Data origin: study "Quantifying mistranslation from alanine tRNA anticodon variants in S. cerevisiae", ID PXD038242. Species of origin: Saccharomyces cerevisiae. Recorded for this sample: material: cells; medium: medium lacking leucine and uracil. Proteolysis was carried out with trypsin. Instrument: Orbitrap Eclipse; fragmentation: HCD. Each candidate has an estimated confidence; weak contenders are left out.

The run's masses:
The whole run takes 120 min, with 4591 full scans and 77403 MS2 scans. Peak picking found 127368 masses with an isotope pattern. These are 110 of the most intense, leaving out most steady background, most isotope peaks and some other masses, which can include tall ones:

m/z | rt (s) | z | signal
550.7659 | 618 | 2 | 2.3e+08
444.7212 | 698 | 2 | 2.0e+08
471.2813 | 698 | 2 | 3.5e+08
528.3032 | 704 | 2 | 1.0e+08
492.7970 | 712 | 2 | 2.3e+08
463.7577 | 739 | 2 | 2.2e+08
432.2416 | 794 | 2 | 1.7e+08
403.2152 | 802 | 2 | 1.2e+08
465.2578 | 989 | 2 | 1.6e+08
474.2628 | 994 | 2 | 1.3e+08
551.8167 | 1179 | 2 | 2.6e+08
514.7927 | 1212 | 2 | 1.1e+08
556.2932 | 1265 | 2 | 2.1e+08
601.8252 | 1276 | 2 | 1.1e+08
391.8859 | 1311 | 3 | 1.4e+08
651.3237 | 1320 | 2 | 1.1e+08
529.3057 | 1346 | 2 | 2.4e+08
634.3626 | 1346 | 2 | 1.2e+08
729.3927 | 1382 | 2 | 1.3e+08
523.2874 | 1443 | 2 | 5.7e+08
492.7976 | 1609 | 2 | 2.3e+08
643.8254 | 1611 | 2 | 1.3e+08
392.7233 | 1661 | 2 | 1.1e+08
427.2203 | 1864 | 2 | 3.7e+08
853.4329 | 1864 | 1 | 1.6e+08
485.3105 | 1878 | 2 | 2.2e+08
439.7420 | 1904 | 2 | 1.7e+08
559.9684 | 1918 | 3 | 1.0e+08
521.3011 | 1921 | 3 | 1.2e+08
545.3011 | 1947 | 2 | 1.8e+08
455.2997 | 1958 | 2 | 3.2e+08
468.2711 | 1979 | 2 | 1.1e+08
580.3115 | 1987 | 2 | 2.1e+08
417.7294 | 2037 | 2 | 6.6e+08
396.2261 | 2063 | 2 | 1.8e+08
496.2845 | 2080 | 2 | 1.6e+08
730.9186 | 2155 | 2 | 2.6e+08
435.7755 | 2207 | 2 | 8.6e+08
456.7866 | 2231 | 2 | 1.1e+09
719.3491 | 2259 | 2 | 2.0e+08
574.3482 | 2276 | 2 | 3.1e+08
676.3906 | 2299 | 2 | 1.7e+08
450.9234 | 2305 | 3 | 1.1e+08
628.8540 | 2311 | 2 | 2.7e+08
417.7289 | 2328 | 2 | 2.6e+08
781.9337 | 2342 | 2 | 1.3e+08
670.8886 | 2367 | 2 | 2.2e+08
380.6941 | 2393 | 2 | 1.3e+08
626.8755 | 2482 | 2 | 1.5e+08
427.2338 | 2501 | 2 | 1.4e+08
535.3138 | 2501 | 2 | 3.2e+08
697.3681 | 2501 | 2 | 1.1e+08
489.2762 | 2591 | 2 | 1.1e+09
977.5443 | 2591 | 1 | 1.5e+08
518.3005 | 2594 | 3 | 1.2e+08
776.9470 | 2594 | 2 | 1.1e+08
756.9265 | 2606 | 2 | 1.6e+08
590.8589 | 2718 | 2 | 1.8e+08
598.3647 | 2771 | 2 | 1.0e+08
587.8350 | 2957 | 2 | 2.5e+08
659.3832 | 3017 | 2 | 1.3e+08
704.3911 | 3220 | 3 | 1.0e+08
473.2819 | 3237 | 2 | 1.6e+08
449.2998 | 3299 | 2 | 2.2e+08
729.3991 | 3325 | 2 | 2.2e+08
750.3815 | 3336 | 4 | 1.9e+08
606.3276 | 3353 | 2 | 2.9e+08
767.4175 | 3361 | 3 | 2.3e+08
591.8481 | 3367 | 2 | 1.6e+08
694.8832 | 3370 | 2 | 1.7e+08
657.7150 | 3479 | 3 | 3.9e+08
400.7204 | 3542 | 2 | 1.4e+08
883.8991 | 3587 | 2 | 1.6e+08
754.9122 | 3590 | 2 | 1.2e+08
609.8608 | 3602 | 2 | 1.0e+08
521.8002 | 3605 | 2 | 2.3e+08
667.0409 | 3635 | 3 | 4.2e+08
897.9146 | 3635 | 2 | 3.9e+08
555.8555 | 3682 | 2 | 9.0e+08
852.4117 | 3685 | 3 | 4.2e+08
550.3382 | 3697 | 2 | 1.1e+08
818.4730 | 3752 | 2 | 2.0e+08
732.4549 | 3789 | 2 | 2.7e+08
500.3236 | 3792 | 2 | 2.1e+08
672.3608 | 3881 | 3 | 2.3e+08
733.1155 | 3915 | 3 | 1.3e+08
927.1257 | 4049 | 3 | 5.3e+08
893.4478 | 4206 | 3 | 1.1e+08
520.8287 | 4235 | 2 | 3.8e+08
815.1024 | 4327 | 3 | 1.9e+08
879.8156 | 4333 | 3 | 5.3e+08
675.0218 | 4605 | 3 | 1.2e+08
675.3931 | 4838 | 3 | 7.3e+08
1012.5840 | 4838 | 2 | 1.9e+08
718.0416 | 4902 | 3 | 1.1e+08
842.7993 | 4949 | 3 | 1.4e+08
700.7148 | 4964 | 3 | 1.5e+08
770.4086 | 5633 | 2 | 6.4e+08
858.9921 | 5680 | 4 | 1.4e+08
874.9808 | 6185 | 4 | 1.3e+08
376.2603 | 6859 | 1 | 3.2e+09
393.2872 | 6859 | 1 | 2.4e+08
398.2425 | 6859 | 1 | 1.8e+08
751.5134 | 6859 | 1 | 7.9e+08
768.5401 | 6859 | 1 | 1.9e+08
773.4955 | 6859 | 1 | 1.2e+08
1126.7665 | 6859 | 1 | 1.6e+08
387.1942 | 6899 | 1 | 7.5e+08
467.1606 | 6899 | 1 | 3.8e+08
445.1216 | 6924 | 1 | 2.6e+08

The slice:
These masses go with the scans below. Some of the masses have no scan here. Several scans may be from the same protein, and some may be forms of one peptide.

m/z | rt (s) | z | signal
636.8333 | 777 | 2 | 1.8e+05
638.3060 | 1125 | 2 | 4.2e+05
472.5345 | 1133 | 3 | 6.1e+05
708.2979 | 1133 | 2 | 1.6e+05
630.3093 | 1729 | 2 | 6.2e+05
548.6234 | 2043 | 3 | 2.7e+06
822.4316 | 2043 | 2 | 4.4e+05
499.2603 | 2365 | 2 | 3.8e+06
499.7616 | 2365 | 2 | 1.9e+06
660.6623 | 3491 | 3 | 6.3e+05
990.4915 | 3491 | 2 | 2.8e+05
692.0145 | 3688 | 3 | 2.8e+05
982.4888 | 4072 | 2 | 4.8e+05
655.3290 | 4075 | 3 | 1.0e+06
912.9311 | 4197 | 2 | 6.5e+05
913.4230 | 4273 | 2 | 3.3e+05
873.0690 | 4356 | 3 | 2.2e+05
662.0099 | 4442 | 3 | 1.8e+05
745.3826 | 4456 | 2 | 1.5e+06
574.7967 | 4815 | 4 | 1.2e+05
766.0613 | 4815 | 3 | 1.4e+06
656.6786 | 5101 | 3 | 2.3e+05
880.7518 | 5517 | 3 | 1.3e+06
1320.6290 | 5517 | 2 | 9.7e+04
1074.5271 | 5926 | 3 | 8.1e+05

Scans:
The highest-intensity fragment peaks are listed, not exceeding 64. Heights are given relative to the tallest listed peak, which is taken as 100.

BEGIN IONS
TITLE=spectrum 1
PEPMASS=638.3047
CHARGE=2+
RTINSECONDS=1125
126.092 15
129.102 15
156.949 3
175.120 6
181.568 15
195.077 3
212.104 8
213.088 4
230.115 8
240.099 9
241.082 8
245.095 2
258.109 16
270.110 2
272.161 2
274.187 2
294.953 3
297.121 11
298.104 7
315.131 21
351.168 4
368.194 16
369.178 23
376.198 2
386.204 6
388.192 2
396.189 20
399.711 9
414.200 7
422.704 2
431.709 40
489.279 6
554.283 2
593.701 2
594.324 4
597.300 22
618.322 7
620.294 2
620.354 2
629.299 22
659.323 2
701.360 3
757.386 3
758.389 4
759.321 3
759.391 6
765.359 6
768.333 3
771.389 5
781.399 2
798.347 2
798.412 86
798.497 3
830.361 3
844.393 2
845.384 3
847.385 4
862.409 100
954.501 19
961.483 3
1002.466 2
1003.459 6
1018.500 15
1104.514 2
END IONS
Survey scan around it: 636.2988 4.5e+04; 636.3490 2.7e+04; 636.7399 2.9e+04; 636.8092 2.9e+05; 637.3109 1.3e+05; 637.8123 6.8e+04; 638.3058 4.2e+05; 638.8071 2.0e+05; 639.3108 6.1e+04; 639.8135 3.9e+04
Peak annotations: y(1) +R 175.120, y(2) +V 274.187, y(4) +NT 489.279, y(5) +E 618.322, y(6) +M(+15.99) 765.359, y(7) +P 862.409, y(7)^2 431.709, y(8) +V 961.483, y(9) +G 1018.500, b(2) +QE 258.109, b(3) +G 315.131, b(4) +V 414.200, y(6)-64 701.360, y(7)-64 798.412, y(7)-18 844.393, y(7)-17 845.384, y(7)-64^2 399.711, y(7)-18^2 422.704, y(9)-64 954.501, b(2)-18 240.099, b(2)-17 241.082, b(3)-18 297.121, b(3)-17 298.104, b(4)-18 396.189, a(2) 230.115, a(4) 386.204, prec-18^2 629.299, internal PM(+15.99) 245.095
Best match: QEGVPM(+15.99)ENTVR
Certainty: 0.99
Source protein: Nuclear cap-binding protein complex subunit 1 (STO1, P34160)

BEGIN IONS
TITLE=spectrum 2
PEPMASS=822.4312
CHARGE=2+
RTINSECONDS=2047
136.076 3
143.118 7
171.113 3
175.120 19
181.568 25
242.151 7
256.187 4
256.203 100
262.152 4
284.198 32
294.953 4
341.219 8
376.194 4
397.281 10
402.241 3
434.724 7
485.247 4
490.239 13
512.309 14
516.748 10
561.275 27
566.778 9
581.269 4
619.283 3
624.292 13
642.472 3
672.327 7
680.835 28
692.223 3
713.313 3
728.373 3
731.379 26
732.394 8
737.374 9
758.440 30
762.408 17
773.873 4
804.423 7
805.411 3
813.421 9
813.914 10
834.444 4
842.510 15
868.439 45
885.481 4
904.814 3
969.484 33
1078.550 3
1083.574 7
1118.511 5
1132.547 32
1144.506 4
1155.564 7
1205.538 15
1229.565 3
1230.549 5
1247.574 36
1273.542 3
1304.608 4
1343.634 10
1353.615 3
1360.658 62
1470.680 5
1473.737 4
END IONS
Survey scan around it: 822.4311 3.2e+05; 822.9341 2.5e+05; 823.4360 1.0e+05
Peak annotations: y(1) +R 175.120, y(2) +S 262.152, y(3) +N 376.194, y(4) +N 490.239, y(5) +A 561.275, y(6) +K(+42.01) 731.379, y(7) +H 868.439, y(7)^2 434.724, y(8) +T 969.484, y(8)^2 485.247, y(9) +Y 1132.547, y(9)^2 566.778, y(10) +D 1247.574, y(10)^2 624.292, y(11) +L 1360.658, y(11)^2 680.835, y(12) +I 1473.737, y(12)^2 737.374, b(2) +K(+42.01)I 284.198, b(3) +L 397.281, b(4) +D 512.309, b(8) 1083.574, y(10)-18 1229.565, y(10)-17 1230.549, y(11)-17 1343.634, y(11)-17^2 672.327, y(12)-18^2 728.373, a(1) 143.118, a(2) 256.203, prec-18^2 813.421, prec-17^2 813.914, internal K(+42.01)A 242.151, immonium Y 136.076
Best match: K(+42.01)ILDYTHK(+42.01)ANNSR
Certainty: 0.90
Source protein: Nuclear cap-binding protein complex subunit 1 (STO1, P34160)

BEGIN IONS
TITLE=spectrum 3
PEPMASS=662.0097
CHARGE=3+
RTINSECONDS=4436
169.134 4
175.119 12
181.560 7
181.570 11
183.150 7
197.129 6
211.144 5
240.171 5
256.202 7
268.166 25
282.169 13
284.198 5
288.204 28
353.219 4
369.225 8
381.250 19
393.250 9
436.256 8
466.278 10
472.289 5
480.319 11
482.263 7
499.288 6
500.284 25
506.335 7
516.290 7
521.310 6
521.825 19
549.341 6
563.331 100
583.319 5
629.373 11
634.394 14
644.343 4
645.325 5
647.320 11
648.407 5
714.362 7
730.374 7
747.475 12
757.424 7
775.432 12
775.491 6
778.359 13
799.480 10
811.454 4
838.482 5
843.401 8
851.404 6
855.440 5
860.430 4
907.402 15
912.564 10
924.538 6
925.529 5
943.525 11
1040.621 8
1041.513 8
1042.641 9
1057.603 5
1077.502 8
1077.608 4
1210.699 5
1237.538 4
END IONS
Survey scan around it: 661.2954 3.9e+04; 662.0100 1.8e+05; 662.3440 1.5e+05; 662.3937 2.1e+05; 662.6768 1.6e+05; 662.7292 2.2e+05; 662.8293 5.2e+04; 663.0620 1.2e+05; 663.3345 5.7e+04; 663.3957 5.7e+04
Peak annotations: y(1) +R 175.119, y(2) +I 288.204, y(4) +PD 500.284, y(5) +M(+15.99) 647.320, y(6) +M 778.359, y(7) +E 907.402, y(8) +K(+42.01) 1077.502, y(9) +C(+57.02) 1237.538, b(2) +IP 211.144, b(5) +PVV 506.335, b(6) +Q 634.394, b(7) +L 747.475, b(9) +C(+57.02)K(+42.01) 1077.608, y(5)-64 583.319, y(6)-64 714.362, y(7)-64 843.401, a(2) 183.150, internal PPVV 393.250, internal PPVVQ 521.310
Best match: IPPVVQLC(+57.02)K(+42.01)EMM(+15.99)PDIR
Certainty: 0.95
Source protein: Nuclear cap-binding protein complex subunit 1 (STO1, P34160)

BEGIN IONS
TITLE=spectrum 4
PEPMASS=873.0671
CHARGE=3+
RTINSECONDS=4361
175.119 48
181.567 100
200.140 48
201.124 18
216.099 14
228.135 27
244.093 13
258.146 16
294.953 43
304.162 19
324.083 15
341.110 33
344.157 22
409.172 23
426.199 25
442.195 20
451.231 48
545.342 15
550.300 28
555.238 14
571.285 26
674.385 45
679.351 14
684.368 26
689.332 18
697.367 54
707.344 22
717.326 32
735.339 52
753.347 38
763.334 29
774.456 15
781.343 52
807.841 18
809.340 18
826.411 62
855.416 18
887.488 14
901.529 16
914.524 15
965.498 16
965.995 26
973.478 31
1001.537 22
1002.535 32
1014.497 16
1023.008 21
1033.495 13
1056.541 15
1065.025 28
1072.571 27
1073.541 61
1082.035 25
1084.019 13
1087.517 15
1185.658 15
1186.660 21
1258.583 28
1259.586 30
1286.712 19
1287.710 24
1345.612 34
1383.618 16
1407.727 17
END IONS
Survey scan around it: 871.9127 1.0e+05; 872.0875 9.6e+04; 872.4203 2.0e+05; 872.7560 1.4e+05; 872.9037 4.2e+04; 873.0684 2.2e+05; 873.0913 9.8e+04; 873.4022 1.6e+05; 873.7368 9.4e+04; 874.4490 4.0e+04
Peak annotations: y(1) +R 175.119, y(2) +E 304.162, y(3) +F 451.231, y(4) +V 550.300, y(5) +F 697.367, y(6) +E 826.411, y(7) +F 973.478, y(8) +N 1087.517, y(10) +GN 1258.583, y(11) +S 1345.612, b(2) +NL 228.135, b(5) +SQQ 571.285, b(6) +I 684.368, y(5)-18 679.351, b(4)-17 426.199, a(2) 200.140, internal SQQ 344.157, y(10) iso1 1259.586
Best match: NLSQQISEENESGNNFEFVFER
Certainty: 0.99
Source protein: Nuclear cap-binding protein complex subunit 1 (STO1, P34160)

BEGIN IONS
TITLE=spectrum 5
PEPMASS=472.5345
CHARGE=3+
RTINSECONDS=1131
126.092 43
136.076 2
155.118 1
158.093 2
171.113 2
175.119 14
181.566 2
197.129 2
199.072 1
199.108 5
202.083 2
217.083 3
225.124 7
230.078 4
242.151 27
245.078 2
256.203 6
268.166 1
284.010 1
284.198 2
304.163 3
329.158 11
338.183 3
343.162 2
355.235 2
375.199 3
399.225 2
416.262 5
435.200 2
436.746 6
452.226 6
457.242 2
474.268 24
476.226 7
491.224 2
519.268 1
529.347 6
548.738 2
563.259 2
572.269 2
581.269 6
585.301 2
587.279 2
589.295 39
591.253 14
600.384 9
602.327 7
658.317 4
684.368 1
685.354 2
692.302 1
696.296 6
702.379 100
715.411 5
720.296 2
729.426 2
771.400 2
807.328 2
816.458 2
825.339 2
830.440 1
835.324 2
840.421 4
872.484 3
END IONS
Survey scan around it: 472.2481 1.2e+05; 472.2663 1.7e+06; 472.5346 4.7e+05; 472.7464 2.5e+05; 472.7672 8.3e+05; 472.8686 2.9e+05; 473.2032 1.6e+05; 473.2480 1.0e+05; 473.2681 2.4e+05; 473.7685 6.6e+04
Peak annotations: y(1) +R 175.119, y(2) +Y 338.183, y(3) +N 452.226, y(4) +E 581.269, y(5) +D 696.296, y(6) +E 825.339, b(3) +RGD 329.158, b(4) +F 476.226, b(5) +D 591.253, b(6) +E 720.296, b(7) +D 835.324, y(1)-17 158.093, y(3)-17 435.200, y(4)-18 563.259, y(6)-18 807.328, a(6) 692.302, immonium Y 136.076
Best match: RGDFDEDENYR
Certainty: 0.99
Source protein: Nuclear cap-binding protein complex subunit 1 (STO1, P34160)

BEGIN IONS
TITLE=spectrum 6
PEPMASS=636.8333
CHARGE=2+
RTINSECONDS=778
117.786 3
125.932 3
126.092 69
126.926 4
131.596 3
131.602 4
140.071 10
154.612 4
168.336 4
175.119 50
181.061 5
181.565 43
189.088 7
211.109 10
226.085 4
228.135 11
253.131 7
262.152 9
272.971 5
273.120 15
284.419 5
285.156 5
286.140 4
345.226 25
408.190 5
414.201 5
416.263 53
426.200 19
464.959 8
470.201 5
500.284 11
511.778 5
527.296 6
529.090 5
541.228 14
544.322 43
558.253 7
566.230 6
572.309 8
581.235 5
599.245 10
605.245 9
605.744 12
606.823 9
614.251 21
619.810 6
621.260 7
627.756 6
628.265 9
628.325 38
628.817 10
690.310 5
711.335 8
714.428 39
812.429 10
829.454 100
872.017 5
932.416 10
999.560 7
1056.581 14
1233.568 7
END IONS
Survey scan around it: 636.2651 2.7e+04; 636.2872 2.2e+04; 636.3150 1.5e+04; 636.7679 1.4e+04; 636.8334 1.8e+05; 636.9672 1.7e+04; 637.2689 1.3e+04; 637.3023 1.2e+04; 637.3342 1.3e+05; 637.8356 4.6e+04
Peak annotations: -
Best match: none found

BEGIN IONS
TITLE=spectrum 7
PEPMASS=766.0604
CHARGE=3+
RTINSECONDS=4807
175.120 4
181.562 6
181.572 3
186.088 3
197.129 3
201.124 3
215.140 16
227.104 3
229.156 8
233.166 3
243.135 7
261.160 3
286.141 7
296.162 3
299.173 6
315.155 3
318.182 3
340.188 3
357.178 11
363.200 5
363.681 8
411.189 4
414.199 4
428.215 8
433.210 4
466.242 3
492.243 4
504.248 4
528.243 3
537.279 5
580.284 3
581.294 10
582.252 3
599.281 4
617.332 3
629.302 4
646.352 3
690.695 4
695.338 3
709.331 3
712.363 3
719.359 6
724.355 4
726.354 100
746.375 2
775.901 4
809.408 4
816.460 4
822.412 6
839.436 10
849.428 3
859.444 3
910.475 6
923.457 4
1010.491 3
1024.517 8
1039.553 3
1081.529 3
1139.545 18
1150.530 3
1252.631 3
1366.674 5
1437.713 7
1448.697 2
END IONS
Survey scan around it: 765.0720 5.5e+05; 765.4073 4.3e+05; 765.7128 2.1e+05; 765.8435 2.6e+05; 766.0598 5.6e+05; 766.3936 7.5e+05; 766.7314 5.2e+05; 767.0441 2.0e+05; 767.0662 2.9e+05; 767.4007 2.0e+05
Peak annotations: y(1) +R 175.120, y(3) +ST 363.200, y(4) +E 492.243, y(5) +H 629.302, y(5)^2 315.155, y(6) +P 726.354, y(6)^2 363.681, y(7) +I 839.436, y(8) +A 910.475, y(9) +N 1024.517, y(10) +D 1139.545, y(11) +I 1252.631, y(12) +N 1366.674, y(13) +A 1437.713, y(13)^2 719.359, y(14)^2 +I 775.901, y(15)^2 +F 849.428, b(2) +EL 243.135, b(6) 746.375, y(6)-17 709.331, y(7)-17 822.412, y(9)-17^2 504.248, b(3)-18 296.162, b(4)-18 411.189, b(5)-18 581.294, a(2) 215.140, internal AN 186.088, internal FI-28 233.166, internal FI 261.160, internal DK(+42.01) 286.141, internal IAN 299.173, internal K(+42.01)F 318.182, internal ADK(+42.01) 357.178, internal ANID 414.199, internal DK(+42.01)F 433.210
Best match: ELADK(+42.01)FIANIDNAIPHESTR
Certainty: 0.99
Source protein: Nuclear cap-binding protein complex subunit 1 (STO1, P34160)

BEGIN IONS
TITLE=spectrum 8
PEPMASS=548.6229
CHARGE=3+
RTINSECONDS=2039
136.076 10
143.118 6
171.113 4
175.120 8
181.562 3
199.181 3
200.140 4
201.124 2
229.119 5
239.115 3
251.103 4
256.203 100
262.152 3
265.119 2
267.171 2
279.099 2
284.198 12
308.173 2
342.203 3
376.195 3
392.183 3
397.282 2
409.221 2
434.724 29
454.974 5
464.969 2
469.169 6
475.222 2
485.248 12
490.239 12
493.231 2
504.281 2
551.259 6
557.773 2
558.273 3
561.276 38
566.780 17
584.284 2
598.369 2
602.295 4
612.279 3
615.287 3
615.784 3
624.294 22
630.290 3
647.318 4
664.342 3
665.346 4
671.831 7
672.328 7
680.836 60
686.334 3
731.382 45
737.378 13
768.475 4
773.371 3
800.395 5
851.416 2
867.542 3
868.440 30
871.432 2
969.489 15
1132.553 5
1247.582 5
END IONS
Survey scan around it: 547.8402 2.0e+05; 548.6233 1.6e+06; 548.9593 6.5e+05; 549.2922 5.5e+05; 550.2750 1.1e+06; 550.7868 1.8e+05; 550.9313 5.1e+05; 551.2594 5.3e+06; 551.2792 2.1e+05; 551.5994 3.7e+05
Same neutral mass as scan 2, at another charge and at about the same time. The peaks in common include that scan's y(8), y(8)^2, y(9), y(9)^2, y(10), y(10)^2, y(11)^2 and y(12)^2.
Peak annotations: y(1) +R 175.120, y(2) +S 262.152, y(3) +N 376.195, y(4) +N 490.239, y(5) +A 561.276, y(6) +K(+42.01) 731.382, y(7) +H 868.440, y(7)^2 434.724, y(8) +T 969.489, y(8)^2 485.248, y(9) +Y 1132.553, y(9)^2 566.780, y(10) +D 1247.582, y(10)^2 624.294, y(11)^2 +L 680.836, y(12)^2 +I 737.378, b(2) +K(+42.01)I 284.198, b(3) +L 397.282, y(7)-17 851.416, y(9)-18^2 557.773, y(10)-18^2 615.287, y(10)-17^2 615.784, y(11)-18^2 671.831, y(11)-17^2 672.328, b(2)-17 267.171, a(1) 143.118, a(2) 256.203, internal LD-28 201.124, internal LD 229.119, internal TH 239.115, internal DY-28 251.103, internal YT 265.119, internal DY 279.099, internal HK(+42.01) 308.173, internal ILD 342.203, internal LDY 392.183, internal THK(+42.01) 409.221, internal LDYT 493.231, immonium Y 136.076, y(9)-18^2 iso1 558.273
Best match: K(+42.01)ILDYTHK(+42.01)ANNSR
Certainty: 0.90
Source protein: Nuclear cap-binding protein complex subunit 1 (STO1, P34160)

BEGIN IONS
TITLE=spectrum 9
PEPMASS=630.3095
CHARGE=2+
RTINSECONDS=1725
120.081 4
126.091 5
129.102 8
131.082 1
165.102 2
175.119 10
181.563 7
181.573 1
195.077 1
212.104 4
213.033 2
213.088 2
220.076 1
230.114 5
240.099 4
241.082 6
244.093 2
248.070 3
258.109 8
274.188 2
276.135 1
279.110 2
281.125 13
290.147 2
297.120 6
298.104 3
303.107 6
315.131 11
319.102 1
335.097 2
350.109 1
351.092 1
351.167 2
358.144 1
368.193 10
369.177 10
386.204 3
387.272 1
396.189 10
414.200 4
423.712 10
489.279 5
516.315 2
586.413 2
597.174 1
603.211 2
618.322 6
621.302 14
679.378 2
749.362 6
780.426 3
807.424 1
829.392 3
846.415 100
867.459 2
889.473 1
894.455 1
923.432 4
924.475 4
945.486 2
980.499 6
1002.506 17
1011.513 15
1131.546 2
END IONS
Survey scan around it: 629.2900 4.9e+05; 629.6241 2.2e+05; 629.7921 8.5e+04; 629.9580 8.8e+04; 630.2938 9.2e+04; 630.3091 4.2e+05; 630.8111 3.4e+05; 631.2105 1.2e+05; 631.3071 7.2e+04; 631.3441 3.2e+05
Relative to scan 1, the neutral mass is about 15.99 Da lighter. The peaks in common include that scan's b(2), b(3), b(4), y(1), y(2), y(4) and y(5). Moved by the same mass, divided by the ion's charge: that scan's y(6) to 749.362, y(7) to 846.415, y(7)^2 to 423.712, y(8) to 945.486, y(9) to 1002.506.
Peak annotations: y(1) +R 175.119, y(2) +V 274.188, y(4) +NT 489.279, y(5) +E 618.322, y(6) +M 749.362, y(7) +P 846.415, y(7)^2 423.712, y(8) +V 945.486, y(9) +G 1002.506, y(10) +E 1131.546, b(2) +QE 258.109, b(3) +G 315.131, b(4) +V 414.200, y(7)-17 829.392, b(2)-18 240.099, b(2)-17 241.082, b(3)-18 297.120, b(3)-17 298.104, b(4)-18 396.189, a(2) 230.114, a(4) 386.204, prec-18^2 621.302, internal EN 244.093, internal PME 358.144
Best match: QEGVPMENTVR
Certainty: 0.99
Source protein: Nuclear cap-binding protein complex subunit 1 (STO1, P34160)

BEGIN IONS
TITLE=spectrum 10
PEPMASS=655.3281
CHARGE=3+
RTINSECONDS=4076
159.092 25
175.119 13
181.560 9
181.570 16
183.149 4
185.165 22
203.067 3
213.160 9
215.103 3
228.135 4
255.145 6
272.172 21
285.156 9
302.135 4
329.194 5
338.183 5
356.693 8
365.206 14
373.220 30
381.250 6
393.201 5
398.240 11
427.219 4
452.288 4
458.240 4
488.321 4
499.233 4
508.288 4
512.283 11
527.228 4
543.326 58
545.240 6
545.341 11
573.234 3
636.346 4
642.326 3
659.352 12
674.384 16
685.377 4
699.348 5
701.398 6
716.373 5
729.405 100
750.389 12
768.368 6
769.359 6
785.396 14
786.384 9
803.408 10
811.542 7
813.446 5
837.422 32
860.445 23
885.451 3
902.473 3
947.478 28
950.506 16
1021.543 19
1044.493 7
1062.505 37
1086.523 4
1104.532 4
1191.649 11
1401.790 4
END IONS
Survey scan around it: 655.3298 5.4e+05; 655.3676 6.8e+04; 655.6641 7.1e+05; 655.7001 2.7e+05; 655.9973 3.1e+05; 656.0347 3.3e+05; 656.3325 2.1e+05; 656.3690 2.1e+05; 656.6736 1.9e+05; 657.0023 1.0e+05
Peak annotations: y(1) +R 175.119, y(2) +P 272.172, y(3) +T 373.220, y(4) +K(+42.01) 543.326, y(5) +W 729.405, y(5)^2 365.206, y(6) +M 860.445, y(7) +S 947.478, y(8) +D 1062.505, b(2) +LN 228.135, b(3) +K(+42.01) 398.240, b(4) +N 512.283, b(5) +F 659.352, b(6) +G 716.373, b(7) +S 803.408, b(8) +V 902.473, b(10) +DS 1104.532, y(2)-17 255.145, y(5)-17^2 356.693, y(8)-18 1044.493, b(5)-17 642.326, b(6)-17 699.348, b(7)-18 785.396, b(7)-17 786.384, b(7)-18^2 393.201, b(8)-17 885.451, b(10)-18 1086.523, internal DS 203.067, internal VD 215.103, internal NK(+42.01) 285.156, internal SVD 302.135, internal WK(+42.01)T 458.240, immonium W 159.092
Best match: LNK(+42.01)NFGSVDSMWK(+42.01)TPR
Certainty: 0.90
Source protein: Nuclear cap-binding protein complex subunit 1 (STO1, P34160)

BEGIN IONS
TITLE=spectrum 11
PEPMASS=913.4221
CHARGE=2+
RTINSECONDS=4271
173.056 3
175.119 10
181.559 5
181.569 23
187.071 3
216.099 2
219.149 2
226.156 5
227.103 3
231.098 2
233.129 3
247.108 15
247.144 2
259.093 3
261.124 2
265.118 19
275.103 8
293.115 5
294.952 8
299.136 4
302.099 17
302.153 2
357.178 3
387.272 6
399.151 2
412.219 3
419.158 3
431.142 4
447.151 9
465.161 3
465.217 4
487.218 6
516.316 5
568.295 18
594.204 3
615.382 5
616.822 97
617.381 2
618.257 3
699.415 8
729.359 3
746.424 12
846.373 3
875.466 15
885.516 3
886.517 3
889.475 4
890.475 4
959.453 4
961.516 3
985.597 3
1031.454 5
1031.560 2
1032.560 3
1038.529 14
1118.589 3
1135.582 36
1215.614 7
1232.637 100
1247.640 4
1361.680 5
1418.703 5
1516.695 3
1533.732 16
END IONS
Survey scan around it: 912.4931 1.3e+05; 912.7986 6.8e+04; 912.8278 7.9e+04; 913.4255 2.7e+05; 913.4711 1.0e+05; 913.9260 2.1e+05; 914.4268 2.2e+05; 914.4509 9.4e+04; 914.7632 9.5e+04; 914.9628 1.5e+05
Peak annotations: y(1) +R 175.119, y(3) +LV 387.272, y(4) +E 516.316, y(5) +V 615.382, y(6) +M 746.424, y(7) +E 875.466, y(8) +Y 1038.529, y(9) +P 1135.582, y(9)^2 568.295, y(10) +P 1232.637, y(10)^2 616.822, y(11) +E 1361.680, y(12) +G 1418.703, y(13) +N(+0.98) 1533.732, b(2) +EY 293.115, b(4) +N(+0.98)G 465.161, b(5) +E 594.204, y(10)-17 1215.614, y(13)-17 1516.695, b(2)-18 275.103, b(4)-18 447.151, a(2) 265.118, internal N(+0.98)G 173.056, internal GE 187.071, internal EP 227.103, internal PY-28 233.129, internal PY 261.124, internal N(+0.98)GE 302.099, internal N(+0.98)GEP 399.151, internal EPPY 487.218, internal PPYEM 618.257
Best match: EYN(+0.98)GEPPYEMVELVR
Certainty: 0.99
Source protein: Nuclear cap-binding protein complex subunit 1 (STO1, P34160)

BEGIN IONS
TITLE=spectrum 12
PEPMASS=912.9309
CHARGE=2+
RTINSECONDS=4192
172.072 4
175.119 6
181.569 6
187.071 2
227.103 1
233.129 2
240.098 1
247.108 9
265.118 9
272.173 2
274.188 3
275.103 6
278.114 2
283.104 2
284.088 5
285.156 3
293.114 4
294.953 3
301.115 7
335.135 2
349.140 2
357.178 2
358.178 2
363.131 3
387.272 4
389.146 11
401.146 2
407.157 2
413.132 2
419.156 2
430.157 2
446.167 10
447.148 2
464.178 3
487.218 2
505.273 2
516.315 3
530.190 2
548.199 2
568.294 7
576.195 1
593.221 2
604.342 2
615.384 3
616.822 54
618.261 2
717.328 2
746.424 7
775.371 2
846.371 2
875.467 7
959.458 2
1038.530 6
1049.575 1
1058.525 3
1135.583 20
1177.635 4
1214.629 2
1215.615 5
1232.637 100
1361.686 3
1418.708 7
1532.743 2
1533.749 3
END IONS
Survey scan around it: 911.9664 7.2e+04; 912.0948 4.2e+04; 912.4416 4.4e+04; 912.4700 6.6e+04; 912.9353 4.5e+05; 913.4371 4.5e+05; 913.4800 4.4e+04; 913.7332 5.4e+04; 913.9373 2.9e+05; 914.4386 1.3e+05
Relative to scan 11, this peptide measures about 0.98 Da lighter. Shared peaks include that scan's y(7), y(8), y(9), y(9)^2, y(10), y(10)^2, y(11) and y(12). Moved by the same mass: scan 11's b(4) to 464.178, b(5) to 593.221, y(13) to 1532.743.
Peak annotations: y(1) +R 175.119, y(2) +V 274.188, y(3) +L 387.272, y(4) +E 516.315, y(5) +V 615.384, y(6) +M 746.424, y(7) +E 875.467, y(8) +Y 1038.530, y(9) +P 1135.583, y(9)^2 568.294, y(10) +P 1232.637, y(10)^2 616.822, y(11) +E 1361.686, y(12) +G 1418.708, y(13) +N 1532.743, b(2) +EY 293.114, b(3) +N 407.157, b(4) +G 464.178, b(5) +E 593.221, y(10)-18 1214.629, y(10)-17 1215.615, b(2)-18 275.103, b(3)-18 389.146, b(4)-18 446.167, b(4)-17 447.148, b(5)-17 576.195, a(2) 265.118, internal NG 172.072, internal GE 187.071, internal EP 227.103, internal YN 278.114, internal NGE-18 283.104, internal NGE 301.115, internal YNG 335.135, internal PPY 358.178, internal EPPY 487.218, internal PPYEM 618.261, internal PPYEMV 717.328, y(13) iso1 1533.749
Best match: EYNGEPPYEMVELVR
Certainty: 0.99
Source protein: Nuclear cap-binding protein complex subunit 1 (STO1, P34160)

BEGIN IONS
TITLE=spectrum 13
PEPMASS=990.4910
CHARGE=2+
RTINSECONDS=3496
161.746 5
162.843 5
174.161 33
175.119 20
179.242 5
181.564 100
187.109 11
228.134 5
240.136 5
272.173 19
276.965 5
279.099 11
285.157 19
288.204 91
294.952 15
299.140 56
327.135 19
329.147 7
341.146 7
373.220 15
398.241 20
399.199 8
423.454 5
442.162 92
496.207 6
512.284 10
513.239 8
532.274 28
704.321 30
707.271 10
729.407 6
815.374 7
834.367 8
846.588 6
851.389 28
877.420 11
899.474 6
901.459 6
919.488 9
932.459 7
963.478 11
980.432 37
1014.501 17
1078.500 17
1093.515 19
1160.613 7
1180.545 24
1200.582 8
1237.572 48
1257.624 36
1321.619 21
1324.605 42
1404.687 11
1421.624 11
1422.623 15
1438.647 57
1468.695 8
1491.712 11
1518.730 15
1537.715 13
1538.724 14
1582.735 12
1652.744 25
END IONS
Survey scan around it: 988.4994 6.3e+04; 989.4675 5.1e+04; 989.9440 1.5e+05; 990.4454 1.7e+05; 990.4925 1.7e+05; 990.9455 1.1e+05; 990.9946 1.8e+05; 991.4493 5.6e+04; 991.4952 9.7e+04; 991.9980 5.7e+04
Peak annotations: y(1) +R 175.119, y(2) +P 272.173, y(3) +T 373.220, y(5) +WK(+42.01) 729.407, y(7) +SM(+15.99) 963.478, y(8) +D 1078.500, y(11) +GSV 1321.619, y(12) +F 1468.695, y(13) +N 1582.735, b(2) +LN 228.134, b(3) +K(+42.01) 398.241, b(4) +N 512.284, y(7)-64 899.474, y(8)-64 1014.501, y(11)-64 1257.624, y(12)-64 1404.687, y(13)-64 1518.730
Best match: LNK(+42.01)NFGSVDSM(+15.99)WK(+42.01)TPR
Certainty: 0.40
Source protein: Nuclear cap-binding protein complex subunit 1 (STO1, P34160), if the peptide is right

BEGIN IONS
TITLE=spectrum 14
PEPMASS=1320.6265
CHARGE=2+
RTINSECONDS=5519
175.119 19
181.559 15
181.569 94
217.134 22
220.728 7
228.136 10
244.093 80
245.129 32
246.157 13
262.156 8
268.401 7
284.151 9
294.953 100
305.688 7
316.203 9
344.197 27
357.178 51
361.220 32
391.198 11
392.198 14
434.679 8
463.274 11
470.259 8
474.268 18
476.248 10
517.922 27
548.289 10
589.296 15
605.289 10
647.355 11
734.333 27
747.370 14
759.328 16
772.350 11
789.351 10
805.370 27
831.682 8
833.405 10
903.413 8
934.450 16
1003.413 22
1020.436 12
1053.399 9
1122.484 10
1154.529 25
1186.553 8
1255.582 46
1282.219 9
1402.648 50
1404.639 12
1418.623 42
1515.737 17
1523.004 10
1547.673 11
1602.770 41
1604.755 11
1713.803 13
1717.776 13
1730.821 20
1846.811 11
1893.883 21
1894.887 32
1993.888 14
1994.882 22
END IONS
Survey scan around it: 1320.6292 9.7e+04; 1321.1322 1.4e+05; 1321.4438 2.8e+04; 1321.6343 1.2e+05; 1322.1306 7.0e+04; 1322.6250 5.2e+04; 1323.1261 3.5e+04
Peak annotations: y(1) +R 175.119, y(3) +SV 361.220, y(4) +D 476.248, y(5) +E 605.289, y(6) +E 734.333, y(7) +V 833.405, y(8) +T 934.450, y(10) +GY 1154.529, y(11) +T 1255.582, y(12) +F 1402.648, y(13) +L 1515.737, y(14) +S 1602.770, y(15) +Q 1730.821, y(16) +Y 1893.883, b(2) +DQ 244.093, b(3) +L 357.178, b(4) +I 470.259, b(6) +NY 747.370, y(3)-17 344.197, y(15)-17 1713.803, internal IN 228.136, internal INY 391.198, y(16) iso1 1894.887
Best match: DQLINYYQSLFTGYTVEEDSVR
Certainty: 0.99
Source protein: Nuclear cap-binding protein complex subunit 1 (STO1, P34160)

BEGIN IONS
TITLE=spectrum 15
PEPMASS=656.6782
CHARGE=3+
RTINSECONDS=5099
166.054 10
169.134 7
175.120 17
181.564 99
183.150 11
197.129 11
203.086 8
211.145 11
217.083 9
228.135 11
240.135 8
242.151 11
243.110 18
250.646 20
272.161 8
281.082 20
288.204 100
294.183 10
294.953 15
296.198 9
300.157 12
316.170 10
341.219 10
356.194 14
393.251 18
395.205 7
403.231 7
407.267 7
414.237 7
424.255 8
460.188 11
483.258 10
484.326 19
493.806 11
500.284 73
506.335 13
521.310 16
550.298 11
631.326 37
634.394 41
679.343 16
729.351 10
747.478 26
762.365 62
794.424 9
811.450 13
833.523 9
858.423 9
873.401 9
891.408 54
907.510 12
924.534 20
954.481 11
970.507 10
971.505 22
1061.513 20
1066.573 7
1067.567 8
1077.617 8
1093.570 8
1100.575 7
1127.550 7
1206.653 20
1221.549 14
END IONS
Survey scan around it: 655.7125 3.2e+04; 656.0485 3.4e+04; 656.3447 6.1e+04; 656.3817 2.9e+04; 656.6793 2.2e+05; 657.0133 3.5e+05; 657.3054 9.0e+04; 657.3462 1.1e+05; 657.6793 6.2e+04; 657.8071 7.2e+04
Relative to scan 3, this peptide measures about 15.99 Da lighter. The peaks in common include that scan's b(2), b(5), b(6), b(7), b(9), y(1), y(2) and y(4). Moved by the same mass: scan 3's y(5) to 631.326, y(6) to 762.365, y(7) to 891.408, y(8) to 1061.513, y(9) to 1221.549.
Peak annotations: y(1) +R 175.120, y(2) +I 288.204, y(3) +D 403.231, y(4) +P 500.284, y(4)^2 250.646, y(5) +M 631.326, y(5)^2 316.170, y(6) +M 762.365, y(7) +E 891.408, y(8) +K(+42.01) 1061.513, y(9) +C(+57.02) 1221.549, b(2) +IP 211.145, b(4) +PV 407.267, b(5) +V 506.335, b(6) +Q 634.394, b(7) +L 747.478, b(8) +C(+57.02) 907.510, b(9) +K(+42.01) 1077.617, b(10) +E 1206.653, y(4)-17 483.258, y(7)-18 873.401, a(2) 183.150, internal PV-28 169.134, internal PV 197.129, internal VQ 228.135, internal QL 242.151, internal K(+42.01)E-28 272.161, internal PPV 294.183, internal PVV 296.198, internal K(+42.01)E 300.157, internal VQL 341.219, internal PPVV 393.251, internal PVVQ 424.255, internal C(+57.02)K(+42.01)E 460.188, internal PPVVQ 521.310
Best match: IPPVVQLC(+57.02)K(+42.01)EMMPDIR
Certainty: 0.99
Source protein: Nuclear cap-binding protein complex subunit 1 (STO1, P34160)

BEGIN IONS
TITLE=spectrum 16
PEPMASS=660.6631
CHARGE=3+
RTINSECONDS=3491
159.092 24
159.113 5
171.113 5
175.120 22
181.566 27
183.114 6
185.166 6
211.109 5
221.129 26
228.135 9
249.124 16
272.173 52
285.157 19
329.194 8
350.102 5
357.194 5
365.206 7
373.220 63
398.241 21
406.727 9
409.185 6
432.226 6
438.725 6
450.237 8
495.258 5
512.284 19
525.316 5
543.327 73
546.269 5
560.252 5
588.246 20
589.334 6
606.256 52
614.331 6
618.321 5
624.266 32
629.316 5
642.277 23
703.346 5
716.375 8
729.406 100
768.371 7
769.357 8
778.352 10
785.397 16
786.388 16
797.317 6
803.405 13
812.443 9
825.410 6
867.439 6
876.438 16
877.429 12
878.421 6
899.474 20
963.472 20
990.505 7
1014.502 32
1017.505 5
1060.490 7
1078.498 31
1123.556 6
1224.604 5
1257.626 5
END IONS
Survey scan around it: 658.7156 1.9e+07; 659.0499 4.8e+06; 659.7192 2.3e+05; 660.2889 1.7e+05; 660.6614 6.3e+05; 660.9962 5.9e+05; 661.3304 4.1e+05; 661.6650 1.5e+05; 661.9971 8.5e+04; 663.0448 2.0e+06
Against scan 10, this peptide measures about 16.01 Da heavier. The peaks in common include scan 10's b(6), b(7), y(1), y(2), y(3), y(4), y(5) and y(5)^2. Shifted by that mass: scan 10's y(6) to 876.438, y(7) to 963.472, y(8) to 1078.498.
Peak annotations: y(1) +R 175.120, y(2) +P 272.173, y(3) +T 373.220, y(4) +K(+42.01) 543.327, y(5) +W 729.406, y(5)^2 365.206, y(6) +M(+15.99) 876.438, y(6)^2 438.725, y(7) +S 963.472, y(8) +D 1078.498, b(2) +LN 228.135, b(3) +K(+42.01) 398.241, b(4) +N 512.284, b(6) +FG 716.375, b(7) +S 803.405, b(9) +VD 1017.505, y(4)-18 525.316, y(6)-64 812.443, y(6)-64^2 406.727, y(7)-64 899.474, y(8)-64 1014.502, y(8)-18 1060.490, y(11)-64 1257.626, b(2)-17 211.109, b(4)-17 495.258, b(7)-18 785.397, b(7)-17 786.388, internal NK(+42.01) 285.157, internal DSM(+15.99) 350.102, internal WK(+42.01) 357.194, internal K(+42.01)NF 432.226, internal NK(+42.01)NF 546.269, immonium W 159.092
Best match: LNK(+42.01)NFGSVDSM(+15.99)WK(+42.01)TPR
Certainty: 0.90
Source protein: Nuclear cap-binding protein complex subunit 1 (STO1, P34160)

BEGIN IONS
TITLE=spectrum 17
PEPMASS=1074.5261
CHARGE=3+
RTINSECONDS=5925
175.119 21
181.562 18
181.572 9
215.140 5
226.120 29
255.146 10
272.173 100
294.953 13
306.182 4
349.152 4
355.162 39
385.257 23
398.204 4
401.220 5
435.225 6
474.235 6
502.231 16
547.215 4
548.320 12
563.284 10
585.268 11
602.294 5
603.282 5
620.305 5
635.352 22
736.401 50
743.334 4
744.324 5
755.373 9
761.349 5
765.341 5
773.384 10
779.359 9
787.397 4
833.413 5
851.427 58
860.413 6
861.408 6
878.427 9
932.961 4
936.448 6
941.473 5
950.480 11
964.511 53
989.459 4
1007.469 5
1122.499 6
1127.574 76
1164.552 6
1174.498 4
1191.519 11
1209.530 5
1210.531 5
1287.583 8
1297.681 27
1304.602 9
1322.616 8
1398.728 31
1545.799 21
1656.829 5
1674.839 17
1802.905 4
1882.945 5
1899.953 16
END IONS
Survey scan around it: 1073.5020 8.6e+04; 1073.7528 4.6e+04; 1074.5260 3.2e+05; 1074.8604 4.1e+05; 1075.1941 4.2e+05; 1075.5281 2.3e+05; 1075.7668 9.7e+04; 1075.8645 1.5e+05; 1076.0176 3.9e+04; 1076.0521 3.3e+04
Peak annotations: y(1) +R 175.119, y(2) +P 272.173, y(3) +I 385.257, y(4) +Y 548.320, y(5) +S 635.352, y(6) +T 736.401, y(7) +D 851.427, y(8) +L 964.511, y(9) +Y 1127.574, y(10) +K(+42.01) 1297.681, y(11) +T 1398.728, y(12) +F 1545.799, y(13) +E 1674.839, y(14) +Q 1802.905, y(15) +P 1899.953, y(15)^2 950.480, b(2) +LT 215.140, b(5) +SNF 563.284, b(7) +SE 779.359, b(8) +V 878.427, b(9) +E 1007.469, b(10) +D 1122.499, b(11) +S 1209.530, b(12) +L 1322.616, y(2)-17 255.146, y(7)-18 833.413, y(13)-18 1656.829, y(15)-18^2 941.473, b(4)-18 398.204, b(7)-18 761.349, b(8)-18 860.413, b(8)-17 861.408, b(9)-18 989.459, b(11)-18 1191.519, b(12)-18 1304.602, internal PQ 226.120, internal SNF 349.152, internal PQE 355.162, internal TK(+42.01)Y 435.225, internal PQEF 502.231, internal PQEFT 603.282, internal PQEFTK(+42.01) 773.384, b(11) iso1 1210.531
Best match: LTSNFSEVEDSLPQEFTK(+42.01)YLDTSYIPR
Certainty: 0.99
Source protein: Nuclear cap-binding protein complex subunit 1 (STO1, P34160)

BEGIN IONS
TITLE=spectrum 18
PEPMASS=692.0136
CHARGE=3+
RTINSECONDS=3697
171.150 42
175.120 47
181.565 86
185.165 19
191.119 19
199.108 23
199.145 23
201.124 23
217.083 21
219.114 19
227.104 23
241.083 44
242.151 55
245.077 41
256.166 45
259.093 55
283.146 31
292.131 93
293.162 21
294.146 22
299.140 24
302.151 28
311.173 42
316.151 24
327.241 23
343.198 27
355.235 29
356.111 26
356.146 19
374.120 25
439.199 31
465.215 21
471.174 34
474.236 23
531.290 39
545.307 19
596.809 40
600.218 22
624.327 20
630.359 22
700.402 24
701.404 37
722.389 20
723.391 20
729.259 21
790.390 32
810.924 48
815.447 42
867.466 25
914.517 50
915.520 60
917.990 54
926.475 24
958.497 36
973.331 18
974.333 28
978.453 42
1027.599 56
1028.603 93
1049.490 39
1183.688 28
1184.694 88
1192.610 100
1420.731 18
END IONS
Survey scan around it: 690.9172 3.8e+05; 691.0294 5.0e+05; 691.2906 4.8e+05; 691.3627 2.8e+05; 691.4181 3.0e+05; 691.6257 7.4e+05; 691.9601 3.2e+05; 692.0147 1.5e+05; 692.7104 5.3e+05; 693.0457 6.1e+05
Peak annotations: y(1) +R 175.120, y(4) +GEK(+42.01) 531.290, y(5) +V 630.359, y(6) +C(+57.02) 790.390, y(8) +GM 978.453, y(9) +A 1049.490, b(8) 926.475, b(6)-18 723.391, a(2) 185.165
Best match: VIK(+42.01)GWDQGVAGMC(+57.02)VGEK(+42.01)R
Certainty: 0.40
Source protein: Peptidyl-prolyl cis-trans isomerase FPR2 (FPR2, P32472), if the peptide is right

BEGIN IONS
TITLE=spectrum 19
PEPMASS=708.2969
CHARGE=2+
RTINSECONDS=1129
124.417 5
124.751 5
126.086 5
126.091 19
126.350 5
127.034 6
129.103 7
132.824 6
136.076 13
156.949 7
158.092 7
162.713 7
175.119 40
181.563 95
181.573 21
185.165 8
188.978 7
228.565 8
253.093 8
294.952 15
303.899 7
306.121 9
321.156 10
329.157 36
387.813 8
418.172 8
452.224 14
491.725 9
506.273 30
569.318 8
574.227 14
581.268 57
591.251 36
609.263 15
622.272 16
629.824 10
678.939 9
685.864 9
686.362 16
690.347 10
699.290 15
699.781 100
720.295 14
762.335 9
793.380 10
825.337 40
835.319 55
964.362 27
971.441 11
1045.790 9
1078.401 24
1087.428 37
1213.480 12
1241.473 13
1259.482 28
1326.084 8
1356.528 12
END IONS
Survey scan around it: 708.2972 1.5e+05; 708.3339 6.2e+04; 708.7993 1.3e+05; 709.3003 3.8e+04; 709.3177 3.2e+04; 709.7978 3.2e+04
Same neutral mass as scan 5, in a different charge state and at about the same time. The peaks in common include scan 5's b(3), b(5), b(6), b(7), y(1), y(3), y(4) and y(6).
Peak annotations: y(1) +R 175.119, y(3) +NY 452.224, y(4) +E 581.268, y(6) +ED 825.337, y(8) +FD 1087.428, y(10) +GD 1259.482, b(3) +RGD 329.157, b(5) +FD 591.251, b(6) +E 720.295, b(7) +D 835.319, b(8) +E 964.362, b(9) +N 1078.401, b(10) +Y 1241.473, y(1)-17 158.092, y(2)-17 321.156, b(5)-17 574.227, a(10) 1213.480, prec-18^2 699.290, prec-17^2 699.781, immonium Y 136.076
Best match: RGDFDEDENYR
Certainty: 0.99
Source protein: Nuclear cap-binding protein complex subunit 1 (STO1, P34160)

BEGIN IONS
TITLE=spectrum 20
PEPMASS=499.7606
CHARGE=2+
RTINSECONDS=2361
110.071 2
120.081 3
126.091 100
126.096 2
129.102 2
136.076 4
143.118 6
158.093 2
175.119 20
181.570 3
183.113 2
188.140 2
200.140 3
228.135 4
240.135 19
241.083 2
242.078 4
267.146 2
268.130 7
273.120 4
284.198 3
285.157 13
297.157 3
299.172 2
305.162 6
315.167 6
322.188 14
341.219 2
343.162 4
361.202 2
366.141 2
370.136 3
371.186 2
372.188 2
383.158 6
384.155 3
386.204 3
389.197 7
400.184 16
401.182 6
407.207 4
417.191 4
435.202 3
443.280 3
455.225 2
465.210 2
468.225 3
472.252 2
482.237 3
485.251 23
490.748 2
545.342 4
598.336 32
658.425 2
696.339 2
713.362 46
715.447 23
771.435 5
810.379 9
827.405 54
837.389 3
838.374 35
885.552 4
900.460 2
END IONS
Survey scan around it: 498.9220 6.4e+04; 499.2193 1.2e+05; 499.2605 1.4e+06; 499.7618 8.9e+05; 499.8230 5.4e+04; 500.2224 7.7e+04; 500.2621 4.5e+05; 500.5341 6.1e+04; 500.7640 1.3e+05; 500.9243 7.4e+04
Peak annotations: y(1) +R 175.119, y(2) +F 322.188, y(3) +Y 485.251, y(4) +L 598.336, y(5) +D 713.362, y(6) +N 827.405, b(2) +K(+42.01)N 285.157, b(3) +D 400.184, y(1)-17 158.093, y(2)-17 305.162, y(3)-17 468.225, y(5)-17 696.339, y(6)-17 810.379, b(2)-18 267.146, b(2)-17 268.130, b(3)-17 383.158, a(1) 143.118, a(3) 372.188, prec-17^2 490.748, internal NDL 343.162, immonium F 120.081, immonium K(ac)-17 126.091, immonium Y 136.076
Best match: K(+42.01)NDLYFR picked at isotope +1
Certainty: 0.98
Source protein: Nuclear cap-binding protein complex subunit 1 (STO1, P34160)

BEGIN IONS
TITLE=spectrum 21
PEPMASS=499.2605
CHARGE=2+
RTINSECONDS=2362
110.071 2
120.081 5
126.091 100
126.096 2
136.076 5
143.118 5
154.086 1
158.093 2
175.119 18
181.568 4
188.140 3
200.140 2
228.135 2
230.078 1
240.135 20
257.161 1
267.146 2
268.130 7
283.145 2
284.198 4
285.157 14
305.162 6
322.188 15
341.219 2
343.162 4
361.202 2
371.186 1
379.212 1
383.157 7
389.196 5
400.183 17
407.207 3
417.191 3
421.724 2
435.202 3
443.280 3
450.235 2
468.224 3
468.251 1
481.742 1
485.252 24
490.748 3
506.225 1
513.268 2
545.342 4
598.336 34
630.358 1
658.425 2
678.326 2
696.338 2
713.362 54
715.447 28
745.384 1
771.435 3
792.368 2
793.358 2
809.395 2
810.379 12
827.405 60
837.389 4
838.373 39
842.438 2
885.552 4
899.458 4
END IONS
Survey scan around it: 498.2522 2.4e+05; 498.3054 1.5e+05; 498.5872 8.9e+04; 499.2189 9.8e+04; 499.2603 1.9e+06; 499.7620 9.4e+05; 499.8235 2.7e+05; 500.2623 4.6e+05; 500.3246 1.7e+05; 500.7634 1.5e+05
Peak annotations: y(1) +R 175.119, y(2) +F 322.188, y(3) +Y 485.252, y(4) +L 598.336, y(5) +D 713.362, y(6) +N 827.405, b(2) +K(+42.01)N 285.157, b(3) +D 400.183, b(4) +L 513.268, y(1)-17 158.093, y(2)-17 305.162, y(3)-17 468.224, y(5)-17 696.338, y(6)-18 809.395, y(6)-17 810.379, b(2)-18 267.146, b(2)-17 268.130, b(3)-17 383.157, a(1) 143.118, a(2) 257.161, prec-17^2 490.748, internal ND 230.078, internal NDL 343.162, internal NDLY 506.225, immonium F 120.081, immonium K(ac)-17 126.091, immonium Y 136.076
Best match: K(+42.01)NDLYFR
Certainty: 0.95
Source protein: Nuclear cap-binding protein complex subunit 1 (STO1, P34160)

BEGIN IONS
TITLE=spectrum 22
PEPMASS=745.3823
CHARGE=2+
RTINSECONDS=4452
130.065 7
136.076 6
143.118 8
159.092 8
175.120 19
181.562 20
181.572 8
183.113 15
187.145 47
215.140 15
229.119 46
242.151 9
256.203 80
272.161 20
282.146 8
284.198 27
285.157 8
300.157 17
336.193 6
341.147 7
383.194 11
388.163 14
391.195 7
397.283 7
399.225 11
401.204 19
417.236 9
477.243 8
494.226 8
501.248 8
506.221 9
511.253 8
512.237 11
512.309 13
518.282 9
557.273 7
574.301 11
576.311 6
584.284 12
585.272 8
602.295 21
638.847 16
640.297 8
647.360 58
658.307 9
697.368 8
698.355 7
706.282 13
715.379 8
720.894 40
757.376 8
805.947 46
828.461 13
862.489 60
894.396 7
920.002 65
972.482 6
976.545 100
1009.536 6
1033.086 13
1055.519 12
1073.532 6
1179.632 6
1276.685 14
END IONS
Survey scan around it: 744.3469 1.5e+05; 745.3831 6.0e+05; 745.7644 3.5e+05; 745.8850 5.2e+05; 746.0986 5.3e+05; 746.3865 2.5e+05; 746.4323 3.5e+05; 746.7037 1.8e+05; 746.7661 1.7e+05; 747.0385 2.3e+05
Peak annotations: y(3) +K(+42.01)EV 417.236, y(4) +T 518.282, b(2) +TI 215.140, b(5) +SNW 602.295, b(6) +I 715.379, b(8) +QE 972.482, b(9) +T 1073.532, y(2)-18 229.119, y(3)-18 399.225, y(6)-18 757.376, b(5)-18 584.284, b(5)-17 585.272, b(6)-18 697.368, b(6)-17 698.355, b(9)-18 1055.519, a(2) 187.145, a(5) 574.301, internal ETK(+42.01)-18 383.194, internal SNW 388.163, internal ETK(+42.01) 401.204, internal ISNW 501.248, internal WIQE 557.273, immonium K(ac) 143.118, immonium W 159.092
Best match: TISNWIQETK(+42.01)EV
Certainty: 0.90
Source protein: Nuclear cap-binding protein complex subunit 1 (STO1, P34160)

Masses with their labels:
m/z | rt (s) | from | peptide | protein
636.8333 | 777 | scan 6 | no label | -
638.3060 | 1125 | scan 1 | QEGVPM(+15.99)ENTVR | STO1
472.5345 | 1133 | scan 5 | RGDFDEDENYR | STO1
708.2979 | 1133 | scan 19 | RGDFDEDENYR | STO1
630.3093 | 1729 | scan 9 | QEGVPMENTVR | STO1
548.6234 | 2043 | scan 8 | K(+42.01)ILDYTHK(+42.01)ANNSR | STO1
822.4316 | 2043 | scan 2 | K(+42.01)ILDYTHK(+42.01)ANNSR | STO1
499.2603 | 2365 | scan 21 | K(+42.01)NDLYFR | STO1
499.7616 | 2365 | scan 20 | K(+42.01)NDLYFR picked at isotope +1 | STO1
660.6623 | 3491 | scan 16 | LNK(+42.01)NFGSVDSM(+15.99)WK(+42.01)TPR | STO1
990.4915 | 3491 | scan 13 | LNK(+42.01)NFGSVDSM(+15.99)WK(+42.01)TPR (only a guess) | STO1, if the peptide is right
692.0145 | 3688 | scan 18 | VIK(+42.01)GWDQGVAGMC(+57.02)VGEK(+42.01)R (only a guess) | FPR2, if the peptide is right
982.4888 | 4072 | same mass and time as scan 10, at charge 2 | LNK(+42.01)NFGSVDSMWK(+42.01)TPR | STO1
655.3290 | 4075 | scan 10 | LNK(+42.01)NFGSVDSMWK(+42.01)TPR | STO1
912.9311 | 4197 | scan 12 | EYNGEPPYEMVELVR | STO1
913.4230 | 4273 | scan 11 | EYN(+0.98)GEPPYEMVELVR | STO1
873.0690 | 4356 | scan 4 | NLSQQISEENESGNNFEFVFER | STO1
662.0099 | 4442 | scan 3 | IPPVVQLC(+57.02)K(+42.01)EMM(+15.99)PDIR | STO1
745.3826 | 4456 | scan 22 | TISNWIQETK(+42.01)EV | STO1
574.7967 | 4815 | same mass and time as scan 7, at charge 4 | ELADK(+42.01)FIANIDNAIPHESTR | STO1
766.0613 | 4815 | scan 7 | ELADK(+42.01)FIANIDNAIPHESTR | STO1
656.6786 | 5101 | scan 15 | IPPVVQLC(+57.02)K(+42.01)EMMPDIR | STO1
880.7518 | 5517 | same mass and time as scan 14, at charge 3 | DQLINYYQSLFTGYTVEEDSVR | STO1
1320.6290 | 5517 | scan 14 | DQLINYYQSLFTGYTVEEDSVR | STO1
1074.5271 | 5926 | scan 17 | LTSNFSEVEDSLPQEFTK(+42.01)YLDTSYIPR | STO1

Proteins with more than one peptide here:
- Scans 1, 2, 3, 4, 5, 7, 8, 9, 10, 11, 12, 14, 15, 16, 17, 19, 20, 21 and 22: 12 peptides of Nuclear cap-binding protein complex subunit 1 (STO1, P34160). These scans cover residues 7-17, 29-44, 243-257, 312-327, 529-608, 743-764, 829-848 and 850-861 of its 861 residues. Scan 13 may belong here too.